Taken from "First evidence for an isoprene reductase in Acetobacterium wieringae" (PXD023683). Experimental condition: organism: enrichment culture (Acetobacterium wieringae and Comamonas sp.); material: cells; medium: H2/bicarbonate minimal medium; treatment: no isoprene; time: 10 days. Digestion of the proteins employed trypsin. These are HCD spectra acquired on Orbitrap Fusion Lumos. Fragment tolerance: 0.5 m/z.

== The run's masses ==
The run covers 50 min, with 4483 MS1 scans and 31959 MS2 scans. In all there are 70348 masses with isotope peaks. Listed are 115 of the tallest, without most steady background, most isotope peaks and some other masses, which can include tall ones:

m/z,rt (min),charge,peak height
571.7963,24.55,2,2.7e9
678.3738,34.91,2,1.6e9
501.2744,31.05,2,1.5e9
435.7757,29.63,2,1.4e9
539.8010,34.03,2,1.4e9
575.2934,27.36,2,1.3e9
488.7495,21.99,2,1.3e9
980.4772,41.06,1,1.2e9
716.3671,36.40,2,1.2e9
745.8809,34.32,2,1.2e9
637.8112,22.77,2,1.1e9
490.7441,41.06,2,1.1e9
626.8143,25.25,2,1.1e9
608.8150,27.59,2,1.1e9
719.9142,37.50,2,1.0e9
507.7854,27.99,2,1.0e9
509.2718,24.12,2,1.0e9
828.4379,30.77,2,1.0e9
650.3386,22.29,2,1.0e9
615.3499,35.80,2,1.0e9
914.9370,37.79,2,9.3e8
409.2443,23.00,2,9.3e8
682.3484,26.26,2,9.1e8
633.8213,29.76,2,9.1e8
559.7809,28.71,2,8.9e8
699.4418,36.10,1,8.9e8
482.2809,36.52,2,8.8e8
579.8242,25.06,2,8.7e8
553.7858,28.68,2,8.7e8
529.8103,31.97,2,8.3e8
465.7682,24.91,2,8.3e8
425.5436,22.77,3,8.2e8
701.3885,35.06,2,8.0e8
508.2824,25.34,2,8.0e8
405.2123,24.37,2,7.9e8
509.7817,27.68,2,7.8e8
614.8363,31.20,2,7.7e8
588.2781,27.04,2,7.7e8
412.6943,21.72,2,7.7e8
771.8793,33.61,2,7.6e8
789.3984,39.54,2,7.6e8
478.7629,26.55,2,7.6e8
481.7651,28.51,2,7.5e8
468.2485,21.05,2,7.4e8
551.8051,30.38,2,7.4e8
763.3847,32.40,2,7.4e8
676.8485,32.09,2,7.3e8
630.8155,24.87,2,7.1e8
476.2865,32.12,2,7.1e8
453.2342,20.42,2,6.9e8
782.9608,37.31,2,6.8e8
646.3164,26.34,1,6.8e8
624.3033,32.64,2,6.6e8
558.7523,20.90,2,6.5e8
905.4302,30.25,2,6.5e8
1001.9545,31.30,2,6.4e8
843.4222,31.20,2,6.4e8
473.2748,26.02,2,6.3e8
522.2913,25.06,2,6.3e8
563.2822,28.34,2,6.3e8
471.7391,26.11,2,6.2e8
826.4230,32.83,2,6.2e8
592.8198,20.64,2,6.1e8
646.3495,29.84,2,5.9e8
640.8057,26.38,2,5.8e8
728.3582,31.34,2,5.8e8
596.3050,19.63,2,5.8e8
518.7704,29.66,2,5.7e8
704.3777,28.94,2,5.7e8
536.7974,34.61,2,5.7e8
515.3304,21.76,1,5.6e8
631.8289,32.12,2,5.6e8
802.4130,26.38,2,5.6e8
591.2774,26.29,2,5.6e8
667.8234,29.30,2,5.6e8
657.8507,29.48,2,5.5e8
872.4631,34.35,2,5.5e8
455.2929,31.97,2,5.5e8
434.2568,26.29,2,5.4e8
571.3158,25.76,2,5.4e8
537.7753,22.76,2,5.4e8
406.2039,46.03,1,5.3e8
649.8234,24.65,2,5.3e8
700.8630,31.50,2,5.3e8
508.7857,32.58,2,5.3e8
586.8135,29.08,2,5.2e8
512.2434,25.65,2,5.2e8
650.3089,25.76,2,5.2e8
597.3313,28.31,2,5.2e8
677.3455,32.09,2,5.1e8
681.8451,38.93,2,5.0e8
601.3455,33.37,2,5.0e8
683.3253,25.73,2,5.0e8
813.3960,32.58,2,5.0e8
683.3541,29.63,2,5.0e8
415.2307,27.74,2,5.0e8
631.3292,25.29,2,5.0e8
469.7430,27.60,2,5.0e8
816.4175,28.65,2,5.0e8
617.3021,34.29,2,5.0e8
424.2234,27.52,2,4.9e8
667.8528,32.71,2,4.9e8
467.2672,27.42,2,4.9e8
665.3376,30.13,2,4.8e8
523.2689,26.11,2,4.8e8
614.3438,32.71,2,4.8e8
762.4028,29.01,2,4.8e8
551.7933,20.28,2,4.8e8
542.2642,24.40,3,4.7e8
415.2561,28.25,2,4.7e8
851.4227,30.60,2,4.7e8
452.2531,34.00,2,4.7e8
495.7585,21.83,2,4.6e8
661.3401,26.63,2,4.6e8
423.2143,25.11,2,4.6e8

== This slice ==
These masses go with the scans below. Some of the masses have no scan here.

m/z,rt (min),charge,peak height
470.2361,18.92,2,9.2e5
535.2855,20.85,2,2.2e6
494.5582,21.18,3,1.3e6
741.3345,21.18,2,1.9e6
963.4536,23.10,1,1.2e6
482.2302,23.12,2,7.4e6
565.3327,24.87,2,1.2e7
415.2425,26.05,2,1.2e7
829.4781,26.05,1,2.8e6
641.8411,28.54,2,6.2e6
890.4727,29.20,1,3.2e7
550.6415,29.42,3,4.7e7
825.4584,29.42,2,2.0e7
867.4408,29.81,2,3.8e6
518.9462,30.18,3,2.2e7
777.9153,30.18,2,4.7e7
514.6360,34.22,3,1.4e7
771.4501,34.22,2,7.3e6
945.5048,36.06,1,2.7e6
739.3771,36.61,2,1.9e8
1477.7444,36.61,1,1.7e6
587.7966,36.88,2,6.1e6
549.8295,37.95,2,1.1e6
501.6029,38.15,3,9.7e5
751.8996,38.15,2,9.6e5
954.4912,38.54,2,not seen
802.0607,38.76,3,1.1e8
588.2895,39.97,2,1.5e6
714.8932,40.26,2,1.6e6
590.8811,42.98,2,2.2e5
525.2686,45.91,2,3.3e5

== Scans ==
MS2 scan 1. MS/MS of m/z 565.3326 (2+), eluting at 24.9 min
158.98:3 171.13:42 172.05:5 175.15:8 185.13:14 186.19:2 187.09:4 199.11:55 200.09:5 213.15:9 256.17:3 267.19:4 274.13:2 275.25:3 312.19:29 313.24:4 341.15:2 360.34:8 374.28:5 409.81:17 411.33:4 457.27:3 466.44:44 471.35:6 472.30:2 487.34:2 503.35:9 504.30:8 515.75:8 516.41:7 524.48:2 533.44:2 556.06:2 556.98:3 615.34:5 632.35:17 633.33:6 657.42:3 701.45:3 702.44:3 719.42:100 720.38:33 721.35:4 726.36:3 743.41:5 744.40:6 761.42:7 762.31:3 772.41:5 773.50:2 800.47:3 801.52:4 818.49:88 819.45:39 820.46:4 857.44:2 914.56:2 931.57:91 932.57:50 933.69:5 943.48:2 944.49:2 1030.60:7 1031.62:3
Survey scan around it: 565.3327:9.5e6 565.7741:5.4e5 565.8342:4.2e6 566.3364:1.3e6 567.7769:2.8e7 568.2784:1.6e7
Shortlist:
1. VVIVSEEAKR [confident]
Interpreted peaks:
171.13 a2
175.15 y1
199.11 b2
312.19 b3
360.34 y6²⁺
374.28 y3
409.81 y7²⁺
411.33 b4
466.44 y8²⁺
503.35 y4
615.34 y5-NH3
632.35 y5
633.33 y5 M+1
701.45 y6-H2O
719.42 y6
720.38 y6 M+1
800.47 y7-H2O
801.52 y7-NH3
818.49 y7
819.45 y7 M+1
914.56 y8-NH3
931.57 y8
932.57 y8 M+1
1030.60 y9
1031.62 y9 M+1

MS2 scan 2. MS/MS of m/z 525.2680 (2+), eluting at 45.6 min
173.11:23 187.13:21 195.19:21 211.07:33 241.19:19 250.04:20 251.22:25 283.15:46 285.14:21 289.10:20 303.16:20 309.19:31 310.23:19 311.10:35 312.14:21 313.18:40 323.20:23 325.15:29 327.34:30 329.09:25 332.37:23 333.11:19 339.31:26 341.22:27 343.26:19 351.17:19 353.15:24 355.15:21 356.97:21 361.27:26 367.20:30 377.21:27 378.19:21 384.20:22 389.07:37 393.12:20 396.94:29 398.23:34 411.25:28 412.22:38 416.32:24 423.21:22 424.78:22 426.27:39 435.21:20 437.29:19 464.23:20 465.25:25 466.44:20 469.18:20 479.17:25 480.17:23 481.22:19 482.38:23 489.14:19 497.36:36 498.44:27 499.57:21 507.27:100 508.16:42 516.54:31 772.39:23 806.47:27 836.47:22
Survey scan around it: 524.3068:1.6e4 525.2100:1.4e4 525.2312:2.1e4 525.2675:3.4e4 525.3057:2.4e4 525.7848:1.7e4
Shortlist: no peptide assigned

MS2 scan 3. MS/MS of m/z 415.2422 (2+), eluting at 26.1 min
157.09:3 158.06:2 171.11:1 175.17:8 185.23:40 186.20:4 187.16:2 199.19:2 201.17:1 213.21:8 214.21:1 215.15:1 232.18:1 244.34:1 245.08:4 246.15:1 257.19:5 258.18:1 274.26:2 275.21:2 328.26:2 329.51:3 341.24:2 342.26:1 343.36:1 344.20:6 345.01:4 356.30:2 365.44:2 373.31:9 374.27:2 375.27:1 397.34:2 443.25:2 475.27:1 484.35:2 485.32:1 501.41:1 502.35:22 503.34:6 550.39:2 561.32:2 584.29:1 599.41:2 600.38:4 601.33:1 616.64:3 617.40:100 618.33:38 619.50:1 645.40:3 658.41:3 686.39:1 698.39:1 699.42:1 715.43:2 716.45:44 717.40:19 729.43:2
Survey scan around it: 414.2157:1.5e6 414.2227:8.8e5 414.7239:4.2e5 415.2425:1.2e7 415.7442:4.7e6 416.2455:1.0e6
Shortlist:
1. IVDEVVR [probable]
Interpreted peaks:
157.09 y1-H2O
175.17 y1
185.23 a2
213.21 b2
257.19 y2-NH3
274.26 y2
356.30 y3-NH3
373.31 y3
374.27 y3 M+1
484.35 y4-H2O
502.35 y4
503.34 y4 M+1
600.38 y5-NH3
601.33 y5-NH3 M+1
617.40 y5
618.33 y5 M+1
716.45 y6
717.40 y6 M+1

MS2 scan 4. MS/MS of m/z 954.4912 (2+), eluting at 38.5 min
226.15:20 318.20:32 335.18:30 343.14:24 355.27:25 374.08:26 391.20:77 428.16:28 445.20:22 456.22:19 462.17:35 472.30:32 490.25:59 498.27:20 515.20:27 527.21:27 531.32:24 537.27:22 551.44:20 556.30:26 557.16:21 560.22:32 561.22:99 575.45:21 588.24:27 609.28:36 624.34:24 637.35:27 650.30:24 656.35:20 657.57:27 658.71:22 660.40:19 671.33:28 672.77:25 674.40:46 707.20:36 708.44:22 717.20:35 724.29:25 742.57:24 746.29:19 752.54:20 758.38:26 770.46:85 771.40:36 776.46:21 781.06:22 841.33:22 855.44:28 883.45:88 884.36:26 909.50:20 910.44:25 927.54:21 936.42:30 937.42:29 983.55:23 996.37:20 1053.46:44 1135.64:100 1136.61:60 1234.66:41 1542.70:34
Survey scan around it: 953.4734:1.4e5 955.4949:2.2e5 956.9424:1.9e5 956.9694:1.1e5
Shortlist:
1. GDFAVAIVPQSDKDVLAY [probable]
Interpreted peaks:
391.20 b4
472.30 b5-H2O
490.25 b5
561.22 b6
656.35 b7-H2O
674.40 b7
708.44 y6
910.44 y8
1135.64 y10
1136.61 y10 M+1
1234.66 y11
1542.70 b15

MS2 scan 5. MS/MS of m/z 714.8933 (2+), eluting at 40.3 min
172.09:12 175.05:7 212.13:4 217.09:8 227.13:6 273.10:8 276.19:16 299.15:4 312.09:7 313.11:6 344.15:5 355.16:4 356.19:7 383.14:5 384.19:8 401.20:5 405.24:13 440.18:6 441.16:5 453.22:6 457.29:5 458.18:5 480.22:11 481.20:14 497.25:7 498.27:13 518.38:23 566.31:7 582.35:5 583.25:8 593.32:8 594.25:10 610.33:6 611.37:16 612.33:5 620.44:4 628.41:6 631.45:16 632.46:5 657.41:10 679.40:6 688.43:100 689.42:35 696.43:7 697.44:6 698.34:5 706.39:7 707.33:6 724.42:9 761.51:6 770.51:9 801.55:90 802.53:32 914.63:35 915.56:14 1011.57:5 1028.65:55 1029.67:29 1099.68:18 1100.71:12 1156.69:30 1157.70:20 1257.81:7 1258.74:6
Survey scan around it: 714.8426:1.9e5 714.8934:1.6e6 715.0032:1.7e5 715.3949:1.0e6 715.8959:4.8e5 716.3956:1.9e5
Shortlist:
1. GNTGANLLGLLETR [confident]
Interpreted peaks:
172.09 b2
175.05 y1
273.10 b3
276.19 y2
312.09 b4-H2O
383.14 b5-H2O
384.19 b5-NH3
401.20 b5
405.24 y3
497.25 b6-H2O
498.27 b6-NH3
518.38 y4
610.33 b7-H2O
611.37 b7-NH3
612.33 b7-NH3 M+1
620.44 y12-H2O²⁺
628.41 b7
631.45 y5
632.46 y5 M+1
688.43 y6
689.42 y6 M+1
724.42 b8-NH3
801.55 y7
802.53 y7 M+1
914.63 y8
915.56 y8 M+1
1011.57 y9-NH3
1028.65 y9
1029.67 y9 M+1
1099.68 y10
1100.71 y10 M+1
1156.69 y11
1157.70 y11 M+1
1257.81 y12
1258.74 y12 M+1

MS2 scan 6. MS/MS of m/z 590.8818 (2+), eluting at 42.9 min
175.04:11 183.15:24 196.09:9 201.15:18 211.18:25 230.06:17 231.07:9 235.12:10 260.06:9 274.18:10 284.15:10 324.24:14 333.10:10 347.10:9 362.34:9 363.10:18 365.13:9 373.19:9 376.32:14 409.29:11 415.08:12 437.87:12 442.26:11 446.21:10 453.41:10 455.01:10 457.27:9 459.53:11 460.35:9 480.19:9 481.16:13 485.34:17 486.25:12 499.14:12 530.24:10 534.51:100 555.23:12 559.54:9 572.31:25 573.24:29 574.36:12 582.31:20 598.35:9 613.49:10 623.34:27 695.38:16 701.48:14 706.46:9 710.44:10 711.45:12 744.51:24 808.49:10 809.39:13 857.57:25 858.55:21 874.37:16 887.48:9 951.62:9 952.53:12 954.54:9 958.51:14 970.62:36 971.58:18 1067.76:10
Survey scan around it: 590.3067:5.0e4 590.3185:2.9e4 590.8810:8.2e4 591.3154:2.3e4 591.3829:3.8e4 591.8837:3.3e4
Shortlist:
1. LPLIEEIILK [confident]
Interpreted peaks:
183.15 a2
211.18 b2
324.24 b3
373.19 y3 or y6²⁺
409.29 a4
534.51 y9²⁺
598.35 y5-NH3
695.38 b6
744.51 y6
808.49 b7
857.57 y7
970.62 y8
971.58 y8 M+1
1067.76 y9

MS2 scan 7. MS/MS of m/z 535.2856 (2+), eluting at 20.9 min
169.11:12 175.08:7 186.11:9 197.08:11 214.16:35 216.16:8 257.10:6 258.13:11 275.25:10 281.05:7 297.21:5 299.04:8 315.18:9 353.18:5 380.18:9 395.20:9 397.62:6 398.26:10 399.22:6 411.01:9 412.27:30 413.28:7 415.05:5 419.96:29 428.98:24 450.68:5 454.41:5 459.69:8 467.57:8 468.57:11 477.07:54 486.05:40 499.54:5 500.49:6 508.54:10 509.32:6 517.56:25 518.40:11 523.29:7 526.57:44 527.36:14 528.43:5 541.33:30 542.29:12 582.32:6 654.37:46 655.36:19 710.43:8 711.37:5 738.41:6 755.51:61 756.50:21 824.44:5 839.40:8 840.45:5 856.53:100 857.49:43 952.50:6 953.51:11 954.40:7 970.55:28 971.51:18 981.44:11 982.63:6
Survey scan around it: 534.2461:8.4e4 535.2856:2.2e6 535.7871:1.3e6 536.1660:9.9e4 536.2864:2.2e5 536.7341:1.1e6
Shortlist:
1. VNTTIEHQK [confident]
Interpreted peaks:
186.11 a2
197.08 b2-NH3
214.16 b2
258.13 y2-NH3
275.25 y2
297.21 b3-H2O
315.18 b3
395.20 y3-NH3
398.26 b4-H2O
412.27 y3
413.28 y3 M+1
419.96 y7-H2O²⁺
428.98 y7²⁺
486.05 y8²⁺
523.29 y4-H2O
526.57 p-H2O²⁺
541.33 y4
542.29 y4 M+1
654.37 y5
655.36 y5 M+1
738.41 y6-NH3
755.51 y6
756.50 y6 M+1
856.53 y7
857.49 y7 M+1
952.50 y8-H2O
953.51 y8-NH3
954.40 y8-NH3 M+1
970.55 y8
971.51 y8 M+1

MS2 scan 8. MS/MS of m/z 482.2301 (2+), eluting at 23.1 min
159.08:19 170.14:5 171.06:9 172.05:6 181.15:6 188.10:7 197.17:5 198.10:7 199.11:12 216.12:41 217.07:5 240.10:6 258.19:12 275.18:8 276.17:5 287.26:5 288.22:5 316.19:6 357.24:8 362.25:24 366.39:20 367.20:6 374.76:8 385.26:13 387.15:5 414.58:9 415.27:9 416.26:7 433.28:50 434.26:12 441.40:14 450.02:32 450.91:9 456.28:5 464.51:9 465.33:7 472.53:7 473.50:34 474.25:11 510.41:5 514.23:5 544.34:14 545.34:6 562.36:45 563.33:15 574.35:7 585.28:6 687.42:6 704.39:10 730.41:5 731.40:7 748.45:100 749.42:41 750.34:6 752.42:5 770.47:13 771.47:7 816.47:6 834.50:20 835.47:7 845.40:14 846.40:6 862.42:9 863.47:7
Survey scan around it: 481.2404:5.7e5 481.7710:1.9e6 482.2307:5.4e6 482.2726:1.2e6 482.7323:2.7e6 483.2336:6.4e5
Shortlist:
1. TNWEASQK [confident]
Interpreted peaks:
159.08 W immonium
188.10 a2
198.10 b2-H2O
199.11 b2-NH3
216.12 b2
258.19 y2-NH3
275.18 y2
362.25 y3
374.76 y6²⁺
385.26 b3-NH3
415.27 y4-H2O
433.28 y4
434.26 y4 M+1
473.50 p-H2O²⁺
514.23 b4-NH3
544.34 y5-H2O
562.36 y5
563.33 y5 M+1
574.35 a5
585.28 b5-NH3
730.41 y6-H2O
731.40 y6-NH3
748.45 y6
749.42 y6 M+1
845.40 y7-NH3
846.40 y7-NH3 M+1
862.42 y7

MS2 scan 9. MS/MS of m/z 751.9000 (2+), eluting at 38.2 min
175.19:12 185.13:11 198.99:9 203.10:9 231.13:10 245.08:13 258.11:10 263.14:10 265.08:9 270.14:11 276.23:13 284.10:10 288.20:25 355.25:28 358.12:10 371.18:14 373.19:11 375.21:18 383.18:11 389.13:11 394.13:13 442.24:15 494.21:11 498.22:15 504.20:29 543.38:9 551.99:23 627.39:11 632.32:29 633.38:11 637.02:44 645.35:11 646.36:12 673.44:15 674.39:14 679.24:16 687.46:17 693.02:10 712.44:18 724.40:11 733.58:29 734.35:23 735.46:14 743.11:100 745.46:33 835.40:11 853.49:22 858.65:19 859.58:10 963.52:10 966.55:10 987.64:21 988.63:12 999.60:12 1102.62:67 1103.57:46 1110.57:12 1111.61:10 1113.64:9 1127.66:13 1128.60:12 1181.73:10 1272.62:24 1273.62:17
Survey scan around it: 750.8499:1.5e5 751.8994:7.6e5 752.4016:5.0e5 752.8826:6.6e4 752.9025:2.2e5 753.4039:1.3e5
Shortlist:
1. ETGIDELIKEVEK [confident]
Interpreted peaks:
203.10 a2
231.13 b2
258.11 y2-H2O
270.14 b3-H2O
276.23 y2
288.20 b3
358.12 y3-NH3
373.19 a4 or y6²⁺
375.21 y3
383.18 b4-H2O
498.22 b5-H2O
504.20 y4
551.99 y9²⁺
632.32 y5
633.38 y5 M+1
637.02 y11²⁺
645.35 b6
687.46 y12²⁺
743.11 p-H2O²⁺
745.46 y6
853.49 b8-H2O
858.65 y7
859.58 y7 M+1
987.64 y8
988.63 y8 M+1
999.60 b9
1102.62 y9
1103.57 y9 M+1
1110.57 b10-H2O
1272.62 y11
1273.62 y11 M+1

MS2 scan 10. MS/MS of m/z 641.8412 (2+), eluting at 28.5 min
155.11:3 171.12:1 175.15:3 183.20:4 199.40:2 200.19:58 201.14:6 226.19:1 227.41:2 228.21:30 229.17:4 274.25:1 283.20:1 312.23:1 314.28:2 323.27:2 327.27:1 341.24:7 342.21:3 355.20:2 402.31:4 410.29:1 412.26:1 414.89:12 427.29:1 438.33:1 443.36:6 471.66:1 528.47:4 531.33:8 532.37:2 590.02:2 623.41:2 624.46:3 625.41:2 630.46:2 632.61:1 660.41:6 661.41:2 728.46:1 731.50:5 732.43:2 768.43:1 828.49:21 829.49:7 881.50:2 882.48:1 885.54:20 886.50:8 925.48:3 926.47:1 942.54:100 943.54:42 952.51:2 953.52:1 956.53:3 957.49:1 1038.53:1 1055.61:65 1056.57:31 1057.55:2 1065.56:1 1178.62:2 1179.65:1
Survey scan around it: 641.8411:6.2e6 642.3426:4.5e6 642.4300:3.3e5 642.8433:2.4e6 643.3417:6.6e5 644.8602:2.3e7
Shortlist:
1. NIIGGPAEEQVR [confident]
Interpreted peaks:
175.15 y1
200.19 a2
228.21 b2
274.25 y2
341.24 b3
402.31 y3
414.89 y7²⁺
443.36 y8²⁺
528.47 y10²⁺
531.33 y4
532.37 y4 M+1
623.41 b7
660.41 y5
661.41 y5 M+1
731.50 y6
732.43 y6 M+1
828.49 y7
829.49 y7 M+1
881.50 b9
882.48 b9 M+1
885.54 y8
886.50 y8 M+1
925.48 y9-NH3
926.47 y9-NH3 M+1
942.54 y9
943.54 y9 M+1
1055.61 y10
1056.57 y10 M+1

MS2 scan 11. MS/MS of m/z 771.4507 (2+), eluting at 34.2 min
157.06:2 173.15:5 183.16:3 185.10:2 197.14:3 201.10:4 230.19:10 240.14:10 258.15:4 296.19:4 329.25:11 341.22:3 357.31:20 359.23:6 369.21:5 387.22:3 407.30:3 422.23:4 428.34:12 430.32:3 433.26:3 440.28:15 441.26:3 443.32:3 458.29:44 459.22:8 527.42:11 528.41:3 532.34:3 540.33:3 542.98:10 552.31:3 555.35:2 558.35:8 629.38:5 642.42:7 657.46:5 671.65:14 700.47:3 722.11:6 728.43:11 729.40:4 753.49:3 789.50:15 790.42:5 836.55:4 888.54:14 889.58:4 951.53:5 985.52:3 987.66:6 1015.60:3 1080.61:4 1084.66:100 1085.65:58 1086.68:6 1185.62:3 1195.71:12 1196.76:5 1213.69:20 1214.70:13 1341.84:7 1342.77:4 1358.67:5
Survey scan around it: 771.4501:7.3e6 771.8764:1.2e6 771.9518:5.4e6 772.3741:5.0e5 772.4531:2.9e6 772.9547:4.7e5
Shortlist:
1. VTKEPVVFDVAPLK [possible]
2. VTKEPVVFDVAPIK [possible]
Mass alone cannot separate the I and L versions.
Interpreted peaks, taking the likeliest candidate:
173.15 a2
183.16 b2-H2O
201.10 b2
329.25 b3
357.31 y3
428.34 y4
430.32 a4
440.28 b4-H2O
458.29 b4
459.22 b4 M+1
527.42 y5
528.41 y5 M+1
542.98 y10²⁺
555.35 b5
642.42 y6
671.65 y12²⁺
722.11 y13²⁺
753.49 b7
789.50 y7
790.42 y7 M+1
888.54 y8
889.58 y8 M+1
987.66 y9
1015.60 b9
1084.66 y10
1085.65 y10 M+1
1185.62 b11
1195.71 y11-H2O
1213.69 y11
1214.70 y11 M+1
1341.84 y12
1342.77 y12 M+1

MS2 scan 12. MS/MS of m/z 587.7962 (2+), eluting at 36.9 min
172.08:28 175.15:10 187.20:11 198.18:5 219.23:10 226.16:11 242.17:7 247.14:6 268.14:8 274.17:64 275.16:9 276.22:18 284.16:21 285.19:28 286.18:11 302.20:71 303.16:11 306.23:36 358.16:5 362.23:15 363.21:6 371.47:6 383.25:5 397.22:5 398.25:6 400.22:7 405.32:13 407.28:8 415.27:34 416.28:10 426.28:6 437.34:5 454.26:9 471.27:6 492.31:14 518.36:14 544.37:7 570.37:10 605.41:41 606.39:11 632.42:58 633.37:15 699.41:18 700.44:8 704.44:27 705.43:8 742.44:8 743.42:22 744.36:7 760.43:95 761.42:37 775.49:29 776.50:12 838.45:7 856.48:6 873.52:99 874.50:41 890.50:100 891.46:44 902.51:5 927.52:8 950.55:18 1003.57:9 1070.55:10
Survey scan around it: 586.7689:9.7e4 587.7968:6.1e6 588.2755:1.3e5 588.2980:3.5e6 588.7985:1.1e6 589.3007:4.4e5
Shortlist:
1. NGIDAVLADMR [confident]
Interpreted peaks:
172.08 b2
175.15 y1
268.14 b3-NH3
285.19 b3
306.23 y2
383.25 b4-NH3
400.22 b4
454.26 b5-NH3
471.27 b5
492.31 y4
570.37 b6
605.41 y5
606.39 y5 M+1
704.44 y6
705.43 y6 M+1
775.49 y7
776.50 y7 M+1
873.52 y8-NH3
874.50 y8-NH3 M+1
890.50 y8
891.46 y8 M+1
1003.57 y9

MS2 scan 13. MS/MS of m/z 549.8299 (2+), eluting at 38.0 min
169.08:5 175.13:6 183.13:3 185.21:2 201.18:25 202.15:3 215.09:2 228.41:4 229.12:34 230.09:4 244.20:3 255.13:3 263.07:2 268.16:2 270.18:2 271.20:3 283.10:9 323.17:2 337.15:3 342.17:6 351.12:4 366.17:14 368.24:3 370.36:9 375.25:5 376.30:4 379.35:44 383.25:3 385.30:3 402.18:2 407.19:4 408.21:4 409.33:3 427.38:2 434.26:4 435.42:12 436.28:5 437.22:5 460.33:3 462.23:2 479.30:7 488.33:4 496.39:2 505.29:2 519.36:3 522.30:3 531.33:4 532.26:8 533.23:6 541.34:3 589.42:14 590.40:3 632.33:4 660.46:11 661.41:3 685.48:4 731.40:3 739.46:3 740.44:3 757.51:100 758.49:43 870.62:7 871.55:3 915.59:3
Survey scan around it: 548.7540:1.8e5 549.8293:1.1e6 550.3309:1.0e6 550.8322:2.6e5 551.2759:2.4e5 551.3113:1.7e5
Shortlist:
1. DLLPATLISR [confident]
Interpreted peaks:
175.13 y1
201.18 a2
229.12 b2
244.20 y2-H2O
342.17 b3
370.36 y7-H2O²⁺
375.25 y3
379.35 y7²⁺
488.33 y4
589.42 y5
590.40 y5 M+1
660.46 y6
661.41 y6 M+1
739.46 y7-H2O
757.51 y7
758.49 y7 M+1
870.62 y8
871.55 y8 M+1

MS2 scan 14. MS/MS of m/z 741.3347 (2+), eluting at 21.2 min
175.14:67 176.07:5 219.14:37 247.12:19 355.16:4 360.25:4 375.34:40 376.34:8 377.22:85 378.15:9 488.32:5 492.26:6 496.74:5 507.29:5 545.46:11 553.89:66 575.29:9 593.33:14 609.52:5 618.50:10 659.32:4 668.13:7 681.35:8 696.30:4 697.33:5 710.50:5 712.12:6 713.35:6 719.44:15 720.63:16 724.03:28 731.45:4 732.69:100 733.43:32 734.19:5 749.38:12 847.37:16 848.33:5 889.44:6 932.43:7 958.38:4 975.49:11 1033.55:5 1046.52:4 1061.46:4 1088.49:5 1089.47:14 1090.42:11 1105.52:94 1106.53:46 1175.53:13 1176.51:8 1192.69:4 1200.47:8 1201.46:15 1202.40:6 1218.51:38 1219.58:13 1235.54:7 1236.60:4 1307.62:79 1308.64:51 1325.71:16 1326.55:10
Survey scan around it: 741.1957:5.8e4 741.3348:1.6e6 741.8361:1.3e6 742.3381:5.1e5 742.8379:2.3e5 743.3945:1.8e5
Shortlist:
1. FVENQDRTDSDR [confident]
Interpreted peaks:
175.14 y1
219.14 a2
247.12 b2
360.25 y3-NH3
375.34 y6²⁺
377.22 y3
378.15 y3 M+1
492.26 y4
496.74 y8²⁺
553.89 y9²⁺
575.29 y5-H2O
593.33 y5
618.50 y10²⁺ or b5
731.45 y6-H2O
732.69 p-H2O²⁺
733.43 b6
749.38 y6
847.37 y7-NH3
848.33 y7-NH3 M+1
889.44 b7
975.49 y8-NH3
1089.47 y9-NH3
1090.42 y9-NH3 M+1
1105.52 b9
1106.53 y9
1175.53 b10-NH3
1176.51 b10-NH3 M+1
1192.69 b10
1218.51 y10-NH3
1219.58 y10-NH3 M+1
1235.54 y10
1236.60 y10 M+1
1307.62 b11
1308.64 b11 M+1

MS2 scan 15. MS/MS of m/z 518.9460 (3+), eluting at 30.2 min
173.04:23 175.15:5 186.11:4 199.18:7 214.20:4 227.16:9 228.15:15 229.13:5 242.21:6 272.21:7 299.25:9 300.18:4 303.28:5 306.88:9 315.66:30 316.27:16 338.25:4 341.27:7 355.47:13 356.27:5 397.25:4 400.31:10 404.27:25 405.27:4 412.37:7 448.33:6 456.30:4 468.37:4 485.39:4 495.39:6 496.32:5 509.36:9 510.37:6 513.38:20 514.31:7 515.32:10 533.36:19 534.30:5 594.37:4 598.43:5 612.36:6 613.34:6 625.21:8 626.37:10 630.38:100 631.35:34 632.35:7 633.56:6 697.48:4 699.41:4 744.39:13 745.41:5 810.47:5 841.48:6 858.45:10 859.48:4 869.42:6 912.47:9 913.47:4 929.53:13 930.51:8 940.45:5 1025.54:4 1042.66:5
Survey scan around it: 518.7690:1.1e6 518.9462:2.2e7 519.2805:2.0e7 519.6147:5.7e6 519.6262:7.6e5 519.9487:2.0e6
Shortlist:
1. TAVQLIANNPETQR [confident]
Interpreted peaks:
173.04 b2
175.15 y1
272.21 b3
303.28 y2
315.66 y5²⁺
400.31 b4
404.27 y3
405.27 y3 M+1
485.39 a5
495.39 b5-H2O
513.38 b5
514.31 b5 M+1
515.32 y4-H2O
533.36 y4
534.30 y4 M+1
598.43 a6
612.36 y5-H2O
613.34 y5-NH3
626.37 b6
630.38 y5
631.35 y5 M+1
697.48 b7
744.39 y6
745.41 y6 M+1
858.45 y7
859.48 y7 M+1
912.47 y8-NH3
913.47 y8-NH3 M+1
929.53 y8
930.51 y8 M+1
1025.54 y9-NH3
1042.66 y9

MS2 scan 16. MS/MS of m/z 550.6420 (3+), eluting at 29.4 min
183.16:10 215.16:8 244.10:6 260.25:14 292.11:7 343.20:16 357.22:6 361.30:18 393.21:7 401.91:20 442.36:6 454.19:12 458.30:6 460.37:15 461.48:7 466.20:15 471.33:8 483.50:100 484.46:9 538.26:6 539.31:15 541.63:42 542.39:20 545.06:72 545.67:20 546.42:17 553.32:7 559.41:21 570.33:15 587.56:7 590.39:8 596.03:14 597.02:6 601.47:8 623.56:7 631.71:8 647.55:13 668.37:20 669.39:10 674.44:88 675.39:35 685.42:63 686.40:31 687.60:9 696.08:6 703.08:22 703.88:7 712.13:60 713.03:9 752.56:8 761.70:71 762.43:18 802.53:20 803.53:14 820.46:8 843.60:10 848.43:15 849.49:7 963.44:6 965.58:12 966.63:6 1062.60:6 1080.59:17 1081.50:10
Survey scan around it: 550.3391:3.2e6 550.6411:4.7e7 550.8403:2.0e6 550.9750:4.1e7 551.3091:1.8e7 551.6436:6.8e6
Shortlist:
1. KVENVDYKDVVTLK [confident]
Interpreted peaks:
260.25 y2
343.20 b6²⁺ or y3-H2O
357.22 b3
361.30 y3
401.91 y7²⁺
442.36 y4-H2O
454.19 b4-NH3
460.37 y4
471.33 b4
483.50 y8²⁺
545.06 p-H2O³⁺
546.42 b9²⁺
553.32 b5-NH3
559.41 y5
570.33 b5
590.39 y10²⁺
596.03 b10²⁺
647.55 y11²⁺
668.37 b6-NH3
669.39 b6-NH3 M+1
674.44 y6
675.39 y6 M+1
685.42 b6
686.40 b6 M+1
696.08 b12²⁺
703.08 y12-H2O²⁺
712.13 y12²⁺
761.70 y13²⁺
802.53 y7
848.43 b7
849.49 b7 M+1
965.58 y8
966.63 y8 M+1
1062.60 y9-H2O
1080.59 y9
1081.50 y9 M+1

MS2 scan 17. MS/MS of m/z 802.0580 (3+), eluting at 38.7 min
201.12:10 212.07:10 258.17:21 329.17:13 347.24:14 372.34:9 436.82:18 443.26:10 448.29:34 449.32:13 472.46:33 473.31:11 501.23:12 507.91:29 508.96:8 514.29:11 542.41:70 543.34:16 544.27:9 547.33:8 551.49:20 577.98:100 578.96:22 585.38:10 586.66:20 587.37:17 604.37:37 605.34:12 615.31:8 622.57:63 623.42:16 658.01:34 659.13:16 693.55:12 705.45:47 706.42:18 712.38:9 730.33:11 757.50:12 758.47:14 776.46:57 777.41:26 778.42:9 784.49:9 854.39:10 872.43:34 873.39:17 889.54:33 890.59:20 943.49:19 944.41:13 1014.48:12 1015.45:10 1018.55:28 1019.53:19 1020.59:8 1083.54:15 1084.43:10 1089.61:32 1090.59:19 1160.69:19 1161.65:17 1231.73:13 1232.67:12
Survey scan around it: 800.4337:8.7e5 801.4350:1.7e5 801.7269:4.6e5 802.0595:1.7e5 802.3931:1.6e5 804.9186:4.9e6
Shortlist:
1. LSATVDAGVSLDDSEARGIHM[Oxidation]SR selected as M+1 [unlikely]
Interpreted peaks:
201.12 b2
436.82 y7²⁺
472.46 b5 or y8²⁺
507.91 b11²⁺
587.37 b6
622.57 b13²⁺
757.50 b16-H2O²⁺
854.39 y7-H2O
872.43 y7
943.49 y8
944.41 y8 M+1
1014.48 b11
1015.45 b11 M+1

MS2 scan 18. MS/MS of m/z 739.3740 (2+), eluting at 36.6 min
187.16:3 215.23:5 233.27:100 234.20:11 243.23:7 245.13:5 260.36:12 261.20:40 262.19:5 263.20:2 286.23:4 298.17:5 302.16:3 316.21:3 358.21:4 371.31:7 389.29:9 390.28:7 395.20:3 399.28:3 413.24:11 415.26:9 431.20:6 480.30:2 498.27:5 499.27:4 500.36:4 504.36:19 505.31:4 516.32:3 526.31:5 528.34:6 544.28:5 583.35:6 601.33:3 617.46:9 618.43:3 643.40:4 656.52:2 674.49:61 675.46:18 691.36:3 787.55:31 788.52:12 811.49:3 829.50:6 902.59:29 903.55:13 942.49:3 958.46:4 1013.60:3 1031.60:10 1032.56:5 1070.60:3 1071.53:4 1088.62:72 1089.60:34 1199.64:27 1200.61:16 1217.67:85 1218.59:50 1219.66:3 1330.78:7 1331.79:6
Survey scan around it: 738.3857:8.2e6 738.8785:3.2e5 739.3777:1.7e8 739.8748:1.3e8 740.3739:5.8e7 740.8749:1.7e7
Shortlist:
1. FLEGEDIGIDELK [confident]
Interpreted peaks:
233.27 a2
260.36 y2
261.20 b2
371.31 y3-H2O
389.29 y3
390.28 b3
504.36 y4
505.31 y4 M+1
516.32 y9²⁺
617.46 y5
618.43 y5 M+1
656.52 y6-H2O
674.49 y6
675.46 y6 M+1
691.36 b6
787.55 y7
788.52 y7 M+1
902.59 y8
903.55 y8 M+1
1013.60 y9-H2O
1031.60 y9
1032.56 y9 M+1
1070.60 y10-H2O
1088.62 y10
1199.64 y11-H2O
1217.67 y11
1330.78 y12

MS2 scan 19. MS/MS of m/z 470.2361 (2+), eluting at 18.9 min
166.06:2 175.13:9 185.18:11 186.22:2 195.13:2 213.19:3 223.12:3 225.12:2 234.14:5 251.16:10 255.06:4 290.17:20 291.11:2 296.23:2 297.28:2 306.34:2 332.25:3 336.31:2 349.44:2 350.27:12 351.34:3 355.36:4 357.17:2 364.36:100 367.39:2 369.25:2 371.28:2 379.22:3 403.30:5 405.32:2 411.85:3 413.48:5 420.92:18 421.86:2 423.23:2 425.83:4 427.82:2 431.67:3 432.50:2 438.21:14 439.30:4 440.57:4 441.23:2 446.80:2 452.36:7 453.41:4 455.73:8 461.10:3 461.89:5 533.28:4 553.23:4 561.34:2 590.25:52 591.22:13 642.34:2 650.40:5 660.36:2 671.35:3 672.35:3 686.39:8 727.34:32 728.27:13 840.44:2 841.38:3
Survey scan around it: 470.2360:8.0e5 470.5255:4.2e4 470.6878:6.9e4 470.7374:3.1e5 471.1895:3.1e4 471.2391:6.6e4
Shortlist:
1. VLHGQDDR [confident]
Interpreted peaks:
175.13 y1
185.18 a2
213.19 b2
290.17 y2
332.25 b3-H2O
350.27 b3
351.34 b3 M+1
364.36 y6²⁺
379.22 a4
405.32 y3
420.92 y7²⁺
533.28 y4
590.25 y5
591.22 y5 M+1
650.40 b6
727.34 y6
728.27 y6 M+1
840.44 y7

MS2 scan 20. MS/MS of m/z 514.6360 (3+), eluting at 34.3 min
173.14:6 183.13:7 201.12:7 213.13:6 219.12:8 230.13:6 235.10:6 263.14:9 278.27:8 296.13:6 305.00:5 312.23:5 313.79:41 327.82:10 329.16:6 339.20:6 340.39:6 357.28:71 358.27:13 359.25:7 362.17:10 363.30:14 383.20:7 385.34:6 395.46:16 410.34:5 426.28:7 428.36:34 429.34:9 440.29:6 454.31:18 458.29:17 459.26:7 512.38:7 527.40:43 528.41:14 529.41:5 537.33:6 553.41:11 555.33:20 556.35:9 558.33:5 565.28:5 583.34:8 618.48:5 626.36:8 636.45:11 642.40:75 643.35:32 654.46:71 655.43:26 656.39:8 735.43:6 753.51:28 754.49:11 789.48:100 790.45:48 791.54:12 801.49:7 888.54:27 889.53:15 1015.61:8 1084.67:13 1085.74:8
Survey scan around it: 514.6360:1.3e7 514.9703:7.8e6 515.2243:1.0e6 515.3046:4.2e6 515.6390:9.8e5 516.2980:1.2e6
Shortlist:
1. VTKEPVVFDVAPLK [possible]
2. VTKEPVVFDVAPIK [possible]
Mass alone cannot separate the I and L versions.
Interpreted peaks, taking the likeliest candidate:
173.14 a2
183.13 b2-H2O
201.12 b2
278.27 b5²⁺
312.23 b3-NH3
327.82 b6²⁺
329.16 b3
339.20 y3-H2O
357.28 y3
358.27 y3 M+1
395.46 y7²⁺
410.34 y4-H2O
428.36 y4
429.34 y4 M+1
440.29 b4-H2O
458.29 b4
459.26 b4 M+1
527.40 y5
528.41 y5 M+1
537.33 b5-H2O
555.33 b5
556.35 b5 M+1
636.45 b6-H2O
642.40 y6
643.35 y6 M+1
654.46 b6
655.43 b6 M+1
735.43 b7-H2O
753.51 b7
754.49 b7 M+1
789.48 y7
790.45 y7 M+1
888.54 y8
889.53 y8 M+1
1015.61 b9
1084.67 y10
1085.74 y10 M+1

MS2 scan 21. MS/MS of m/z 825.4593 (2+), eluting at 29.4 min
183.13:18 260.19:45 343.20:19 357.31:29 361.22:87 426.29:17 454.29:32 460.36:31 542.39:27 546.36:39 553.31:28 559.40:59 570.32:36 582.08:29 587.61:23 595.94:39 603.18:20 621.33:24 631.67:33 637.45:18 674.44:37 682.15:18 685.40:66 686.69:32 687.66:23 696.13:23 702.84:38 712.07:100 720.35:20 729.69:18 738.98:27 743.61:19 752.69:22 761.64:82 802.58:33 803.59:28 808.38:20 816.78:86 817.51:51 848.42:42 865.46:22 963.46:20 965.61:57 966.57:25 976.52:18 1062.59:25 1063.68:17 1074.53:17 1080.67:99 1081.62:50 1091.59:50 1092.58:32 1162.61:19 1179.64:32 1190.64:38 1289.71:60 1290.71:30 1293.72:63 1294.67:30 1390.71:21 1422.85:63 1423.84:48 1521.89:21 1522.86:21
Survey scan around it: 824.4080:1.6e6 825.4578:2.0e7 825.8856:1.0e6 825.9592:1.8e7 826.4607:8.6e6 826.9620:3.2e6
Same neutral mass as scan 16, in a different charge state and at about the same time. The peaks in common include scan 16's y4, y5, y6, y7, y8, y9, y12²⁺ and y13²⁺.
Shortlist:
1. KVENVDYKDVVTLK [confident]
Interpreted peaks:
260.19 y2
343.20 y3-H2O
357.31 b3
361.22 y3
454.29 b4-NH3
460.36 y4
542.39 a5 or y5-NH3
546.36 b9²⁺
553.31 b5-NH3
559.40 y5
570.32 b5
595.94 b10²⁺
674.44 y6
685.40 b6
696.13 b12²⁺
712.07 y12²⁺
752.69 b13²⁺ or y13-H2O²⁺
761.64 y13²⁺
802.58 y7
816.78 p-H2O²⁺
848.42 b7
965.61 y8
966.57 y8 M+1
976.52 b8
1062.59 y9-H2O
1063.68 y9-H2O M+1
1074.53 b9-NH3
1080.67 y9
1081.62 y9 M+1
1091.59 b9
1092.58 b9 M+1
1162.61 a10 or y10-NH3
1179.64 y10
1190.64 b10
1289.71 b11
1290.71 b11 M+1
1293.72 y11
1294.67 y11 M+1
1390.71 b12
1422.85 y12
1423.84 y12 M+1
1521.89 y13
1522.86 y13 M+1

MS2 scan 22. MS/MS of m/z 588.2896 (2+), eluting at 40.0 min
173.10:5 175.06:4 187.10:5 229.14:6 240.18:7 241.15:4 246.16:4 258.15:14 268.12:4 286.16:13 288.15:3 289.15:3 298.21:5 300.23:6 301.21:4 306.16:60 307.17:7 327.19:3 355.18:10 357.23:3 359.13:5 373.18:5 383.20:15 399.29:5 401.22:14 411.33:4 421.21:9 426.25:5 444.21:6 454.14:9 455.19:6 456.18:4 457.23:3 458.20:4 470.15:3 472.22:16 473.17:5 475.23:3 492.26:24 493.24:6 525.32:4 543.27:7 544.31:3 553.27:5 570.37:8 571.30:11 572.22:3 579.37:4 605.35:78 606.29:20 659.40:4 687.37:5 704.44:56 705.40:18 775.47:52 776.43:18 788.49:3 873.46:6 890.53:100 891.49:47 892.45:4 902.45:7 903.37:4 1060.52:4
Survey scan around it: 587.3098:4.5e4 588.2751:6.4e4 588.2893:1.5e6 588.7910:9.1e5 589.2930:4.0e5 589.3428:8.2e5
Relative to scan 12, this peptide measures about 0.99 Da heavier. Shared peaks include scan 12's y1, y2, y4, y5, y6, y7 and y8.
Shortlist:
1. N[Deamidated]GIDAVLADMR [confident]
Interpreted peaks:
173.10 b2
175.06 y1
258.15 a3
268.12 b3-H2O
286.16 b3
288.15 y2-H2O
289.15 y2-NH3
306.16 y2
373.18 a4
383.20 b4-H2O
401.22 b4
421.21 y3
444.21 a5
454.14 b5-H2O
472.22 b5
473.17 b5 M+1
475.23 y4-NH3
492.26 y4
493.24 y4 M+1
543.27 a6
553.27 b6-H2O
571.30 b6
572.22 b6 M+1
579.37 p-H2O²⁺
605.35 y5
606.29 y5 M+1
687.37 y6-NH3
704.44 y6
705.40 y6 M+1
775.47 y7
776.43 y7 M+1
873.46 y8-NH3
890.53 y8
891.49 y8 M+1
1060.52 y10

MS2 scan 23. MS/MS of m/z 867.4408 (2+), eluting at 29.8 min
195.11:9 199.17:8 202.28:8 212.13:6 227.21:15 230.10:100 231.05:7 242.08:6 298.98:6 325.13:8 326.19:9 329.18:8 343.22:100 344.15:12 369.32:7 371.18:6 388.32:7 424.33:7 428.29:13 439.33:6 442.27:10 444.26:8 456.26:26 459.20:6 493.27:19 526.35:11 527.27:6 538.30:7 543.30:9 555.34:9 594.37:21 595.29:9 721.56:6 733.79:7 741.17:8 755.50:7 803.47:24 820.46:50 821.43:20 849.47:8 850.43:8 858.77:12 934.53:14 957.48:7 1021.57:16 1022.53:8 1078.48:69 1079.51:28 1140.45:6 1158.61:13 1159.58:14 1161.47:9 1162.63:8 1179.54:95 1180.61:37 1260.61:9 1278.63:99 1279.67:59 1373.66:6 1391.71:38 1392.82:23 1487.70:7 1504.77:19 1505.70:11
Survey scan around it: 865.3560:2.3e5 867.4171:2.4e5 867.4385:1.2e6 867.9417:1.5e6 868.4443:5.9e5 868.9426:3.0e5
Shortlist:
1. TQLIVTGSNPETSQMK [confident]
Interpreted peaks:
202.28 a2
212.13 b2-H2O
230.10 b2
325.13 b3-H2O
326.19 b3-NH3
343.22 b3
388.32 y3-H2O
428.29 a4
439.33 b4-NH3
456.26 b4
493.27 y4
538.30 b5-NH3
555.34 b5
594.37 y5
595.29 y5 M+1
803.47 y7-NH3
820.46 y7
821.43 y7 M+1
858.77 p-H2O²⁺
934.53 y8
1021.57 y9
1022.53 y9 M+1
1078.48 y10
1079.51 y10 M+1
1161.47 y11-H2O
1162.63 y11-H2O M+1
1179.54 y11
1180.61 y11 M+1
1260.61 y12-H2O
1278.63 y12
1279.67 y12 M+1
1373.66 y13-H2O
1391.71 y13
1392.82 y13 M+1
1487.70 y14-NH3
1504.77 y14
1505.70 y14 M+1

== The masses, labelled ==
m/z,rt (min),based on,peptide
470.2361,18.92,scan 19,VLHGQDDR
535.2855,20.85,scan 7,VNTTIEHQK
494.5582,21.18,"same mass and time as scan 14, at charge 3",FVENQDRTDSDR
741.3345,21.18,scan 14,FVENQDRTDSDR
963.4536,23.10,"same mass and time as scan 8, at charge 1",TNWEASQK
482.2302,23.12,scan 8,TNWEASQK
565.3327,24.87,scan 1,VVIVSEEAKR
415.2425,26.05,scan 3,IVDEVVR
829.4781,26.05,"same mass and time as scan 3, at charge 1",IVDEVVR
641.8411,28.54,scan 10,NIIGGPAEEQVR
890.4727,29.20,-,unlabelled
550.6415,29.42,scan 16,KVENVDYKDVVTLK
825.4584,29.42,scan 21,KVENVDYKDVVTLK
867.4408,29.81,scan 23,TQLIVTGSNPETSQMK
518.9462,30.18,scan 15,TAVQLIANNPETQR
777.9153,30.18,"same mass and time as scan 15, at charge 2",TAVQLIANNPETQR
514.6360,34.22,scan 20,VTKEPVVFDVAPLK (I or L uncertain)
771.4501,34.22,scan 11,VTKEPVVFDVAPLK (I or L uncertain)
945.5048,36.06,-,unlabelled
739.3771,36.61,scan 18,FLEGEDIGIDELK
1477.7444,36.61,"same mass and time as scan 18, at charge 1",FLEGEDIGIDELK
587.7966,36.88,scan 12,NGIDAVLADMR
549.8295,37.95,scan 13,DLLPATLISR
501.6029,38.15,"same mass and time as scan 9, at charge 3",ETGIDELIKEVEK
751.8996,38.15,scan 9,ETGIDELIKEVEK
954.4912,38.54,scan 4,GDFAVAIVPQSDKDVLAY
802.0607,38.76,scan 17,LSATVDAGVSLDDSEARGIHM[Oxidation]SR selected as M+1 (only a guess)
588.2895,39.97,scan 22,N[Deamidated]GIDAVLADMR
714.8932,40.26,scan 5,GNTGANLLGLLETR
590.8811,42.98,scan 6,LPLIEEIILK
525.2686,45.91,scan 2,unlabelled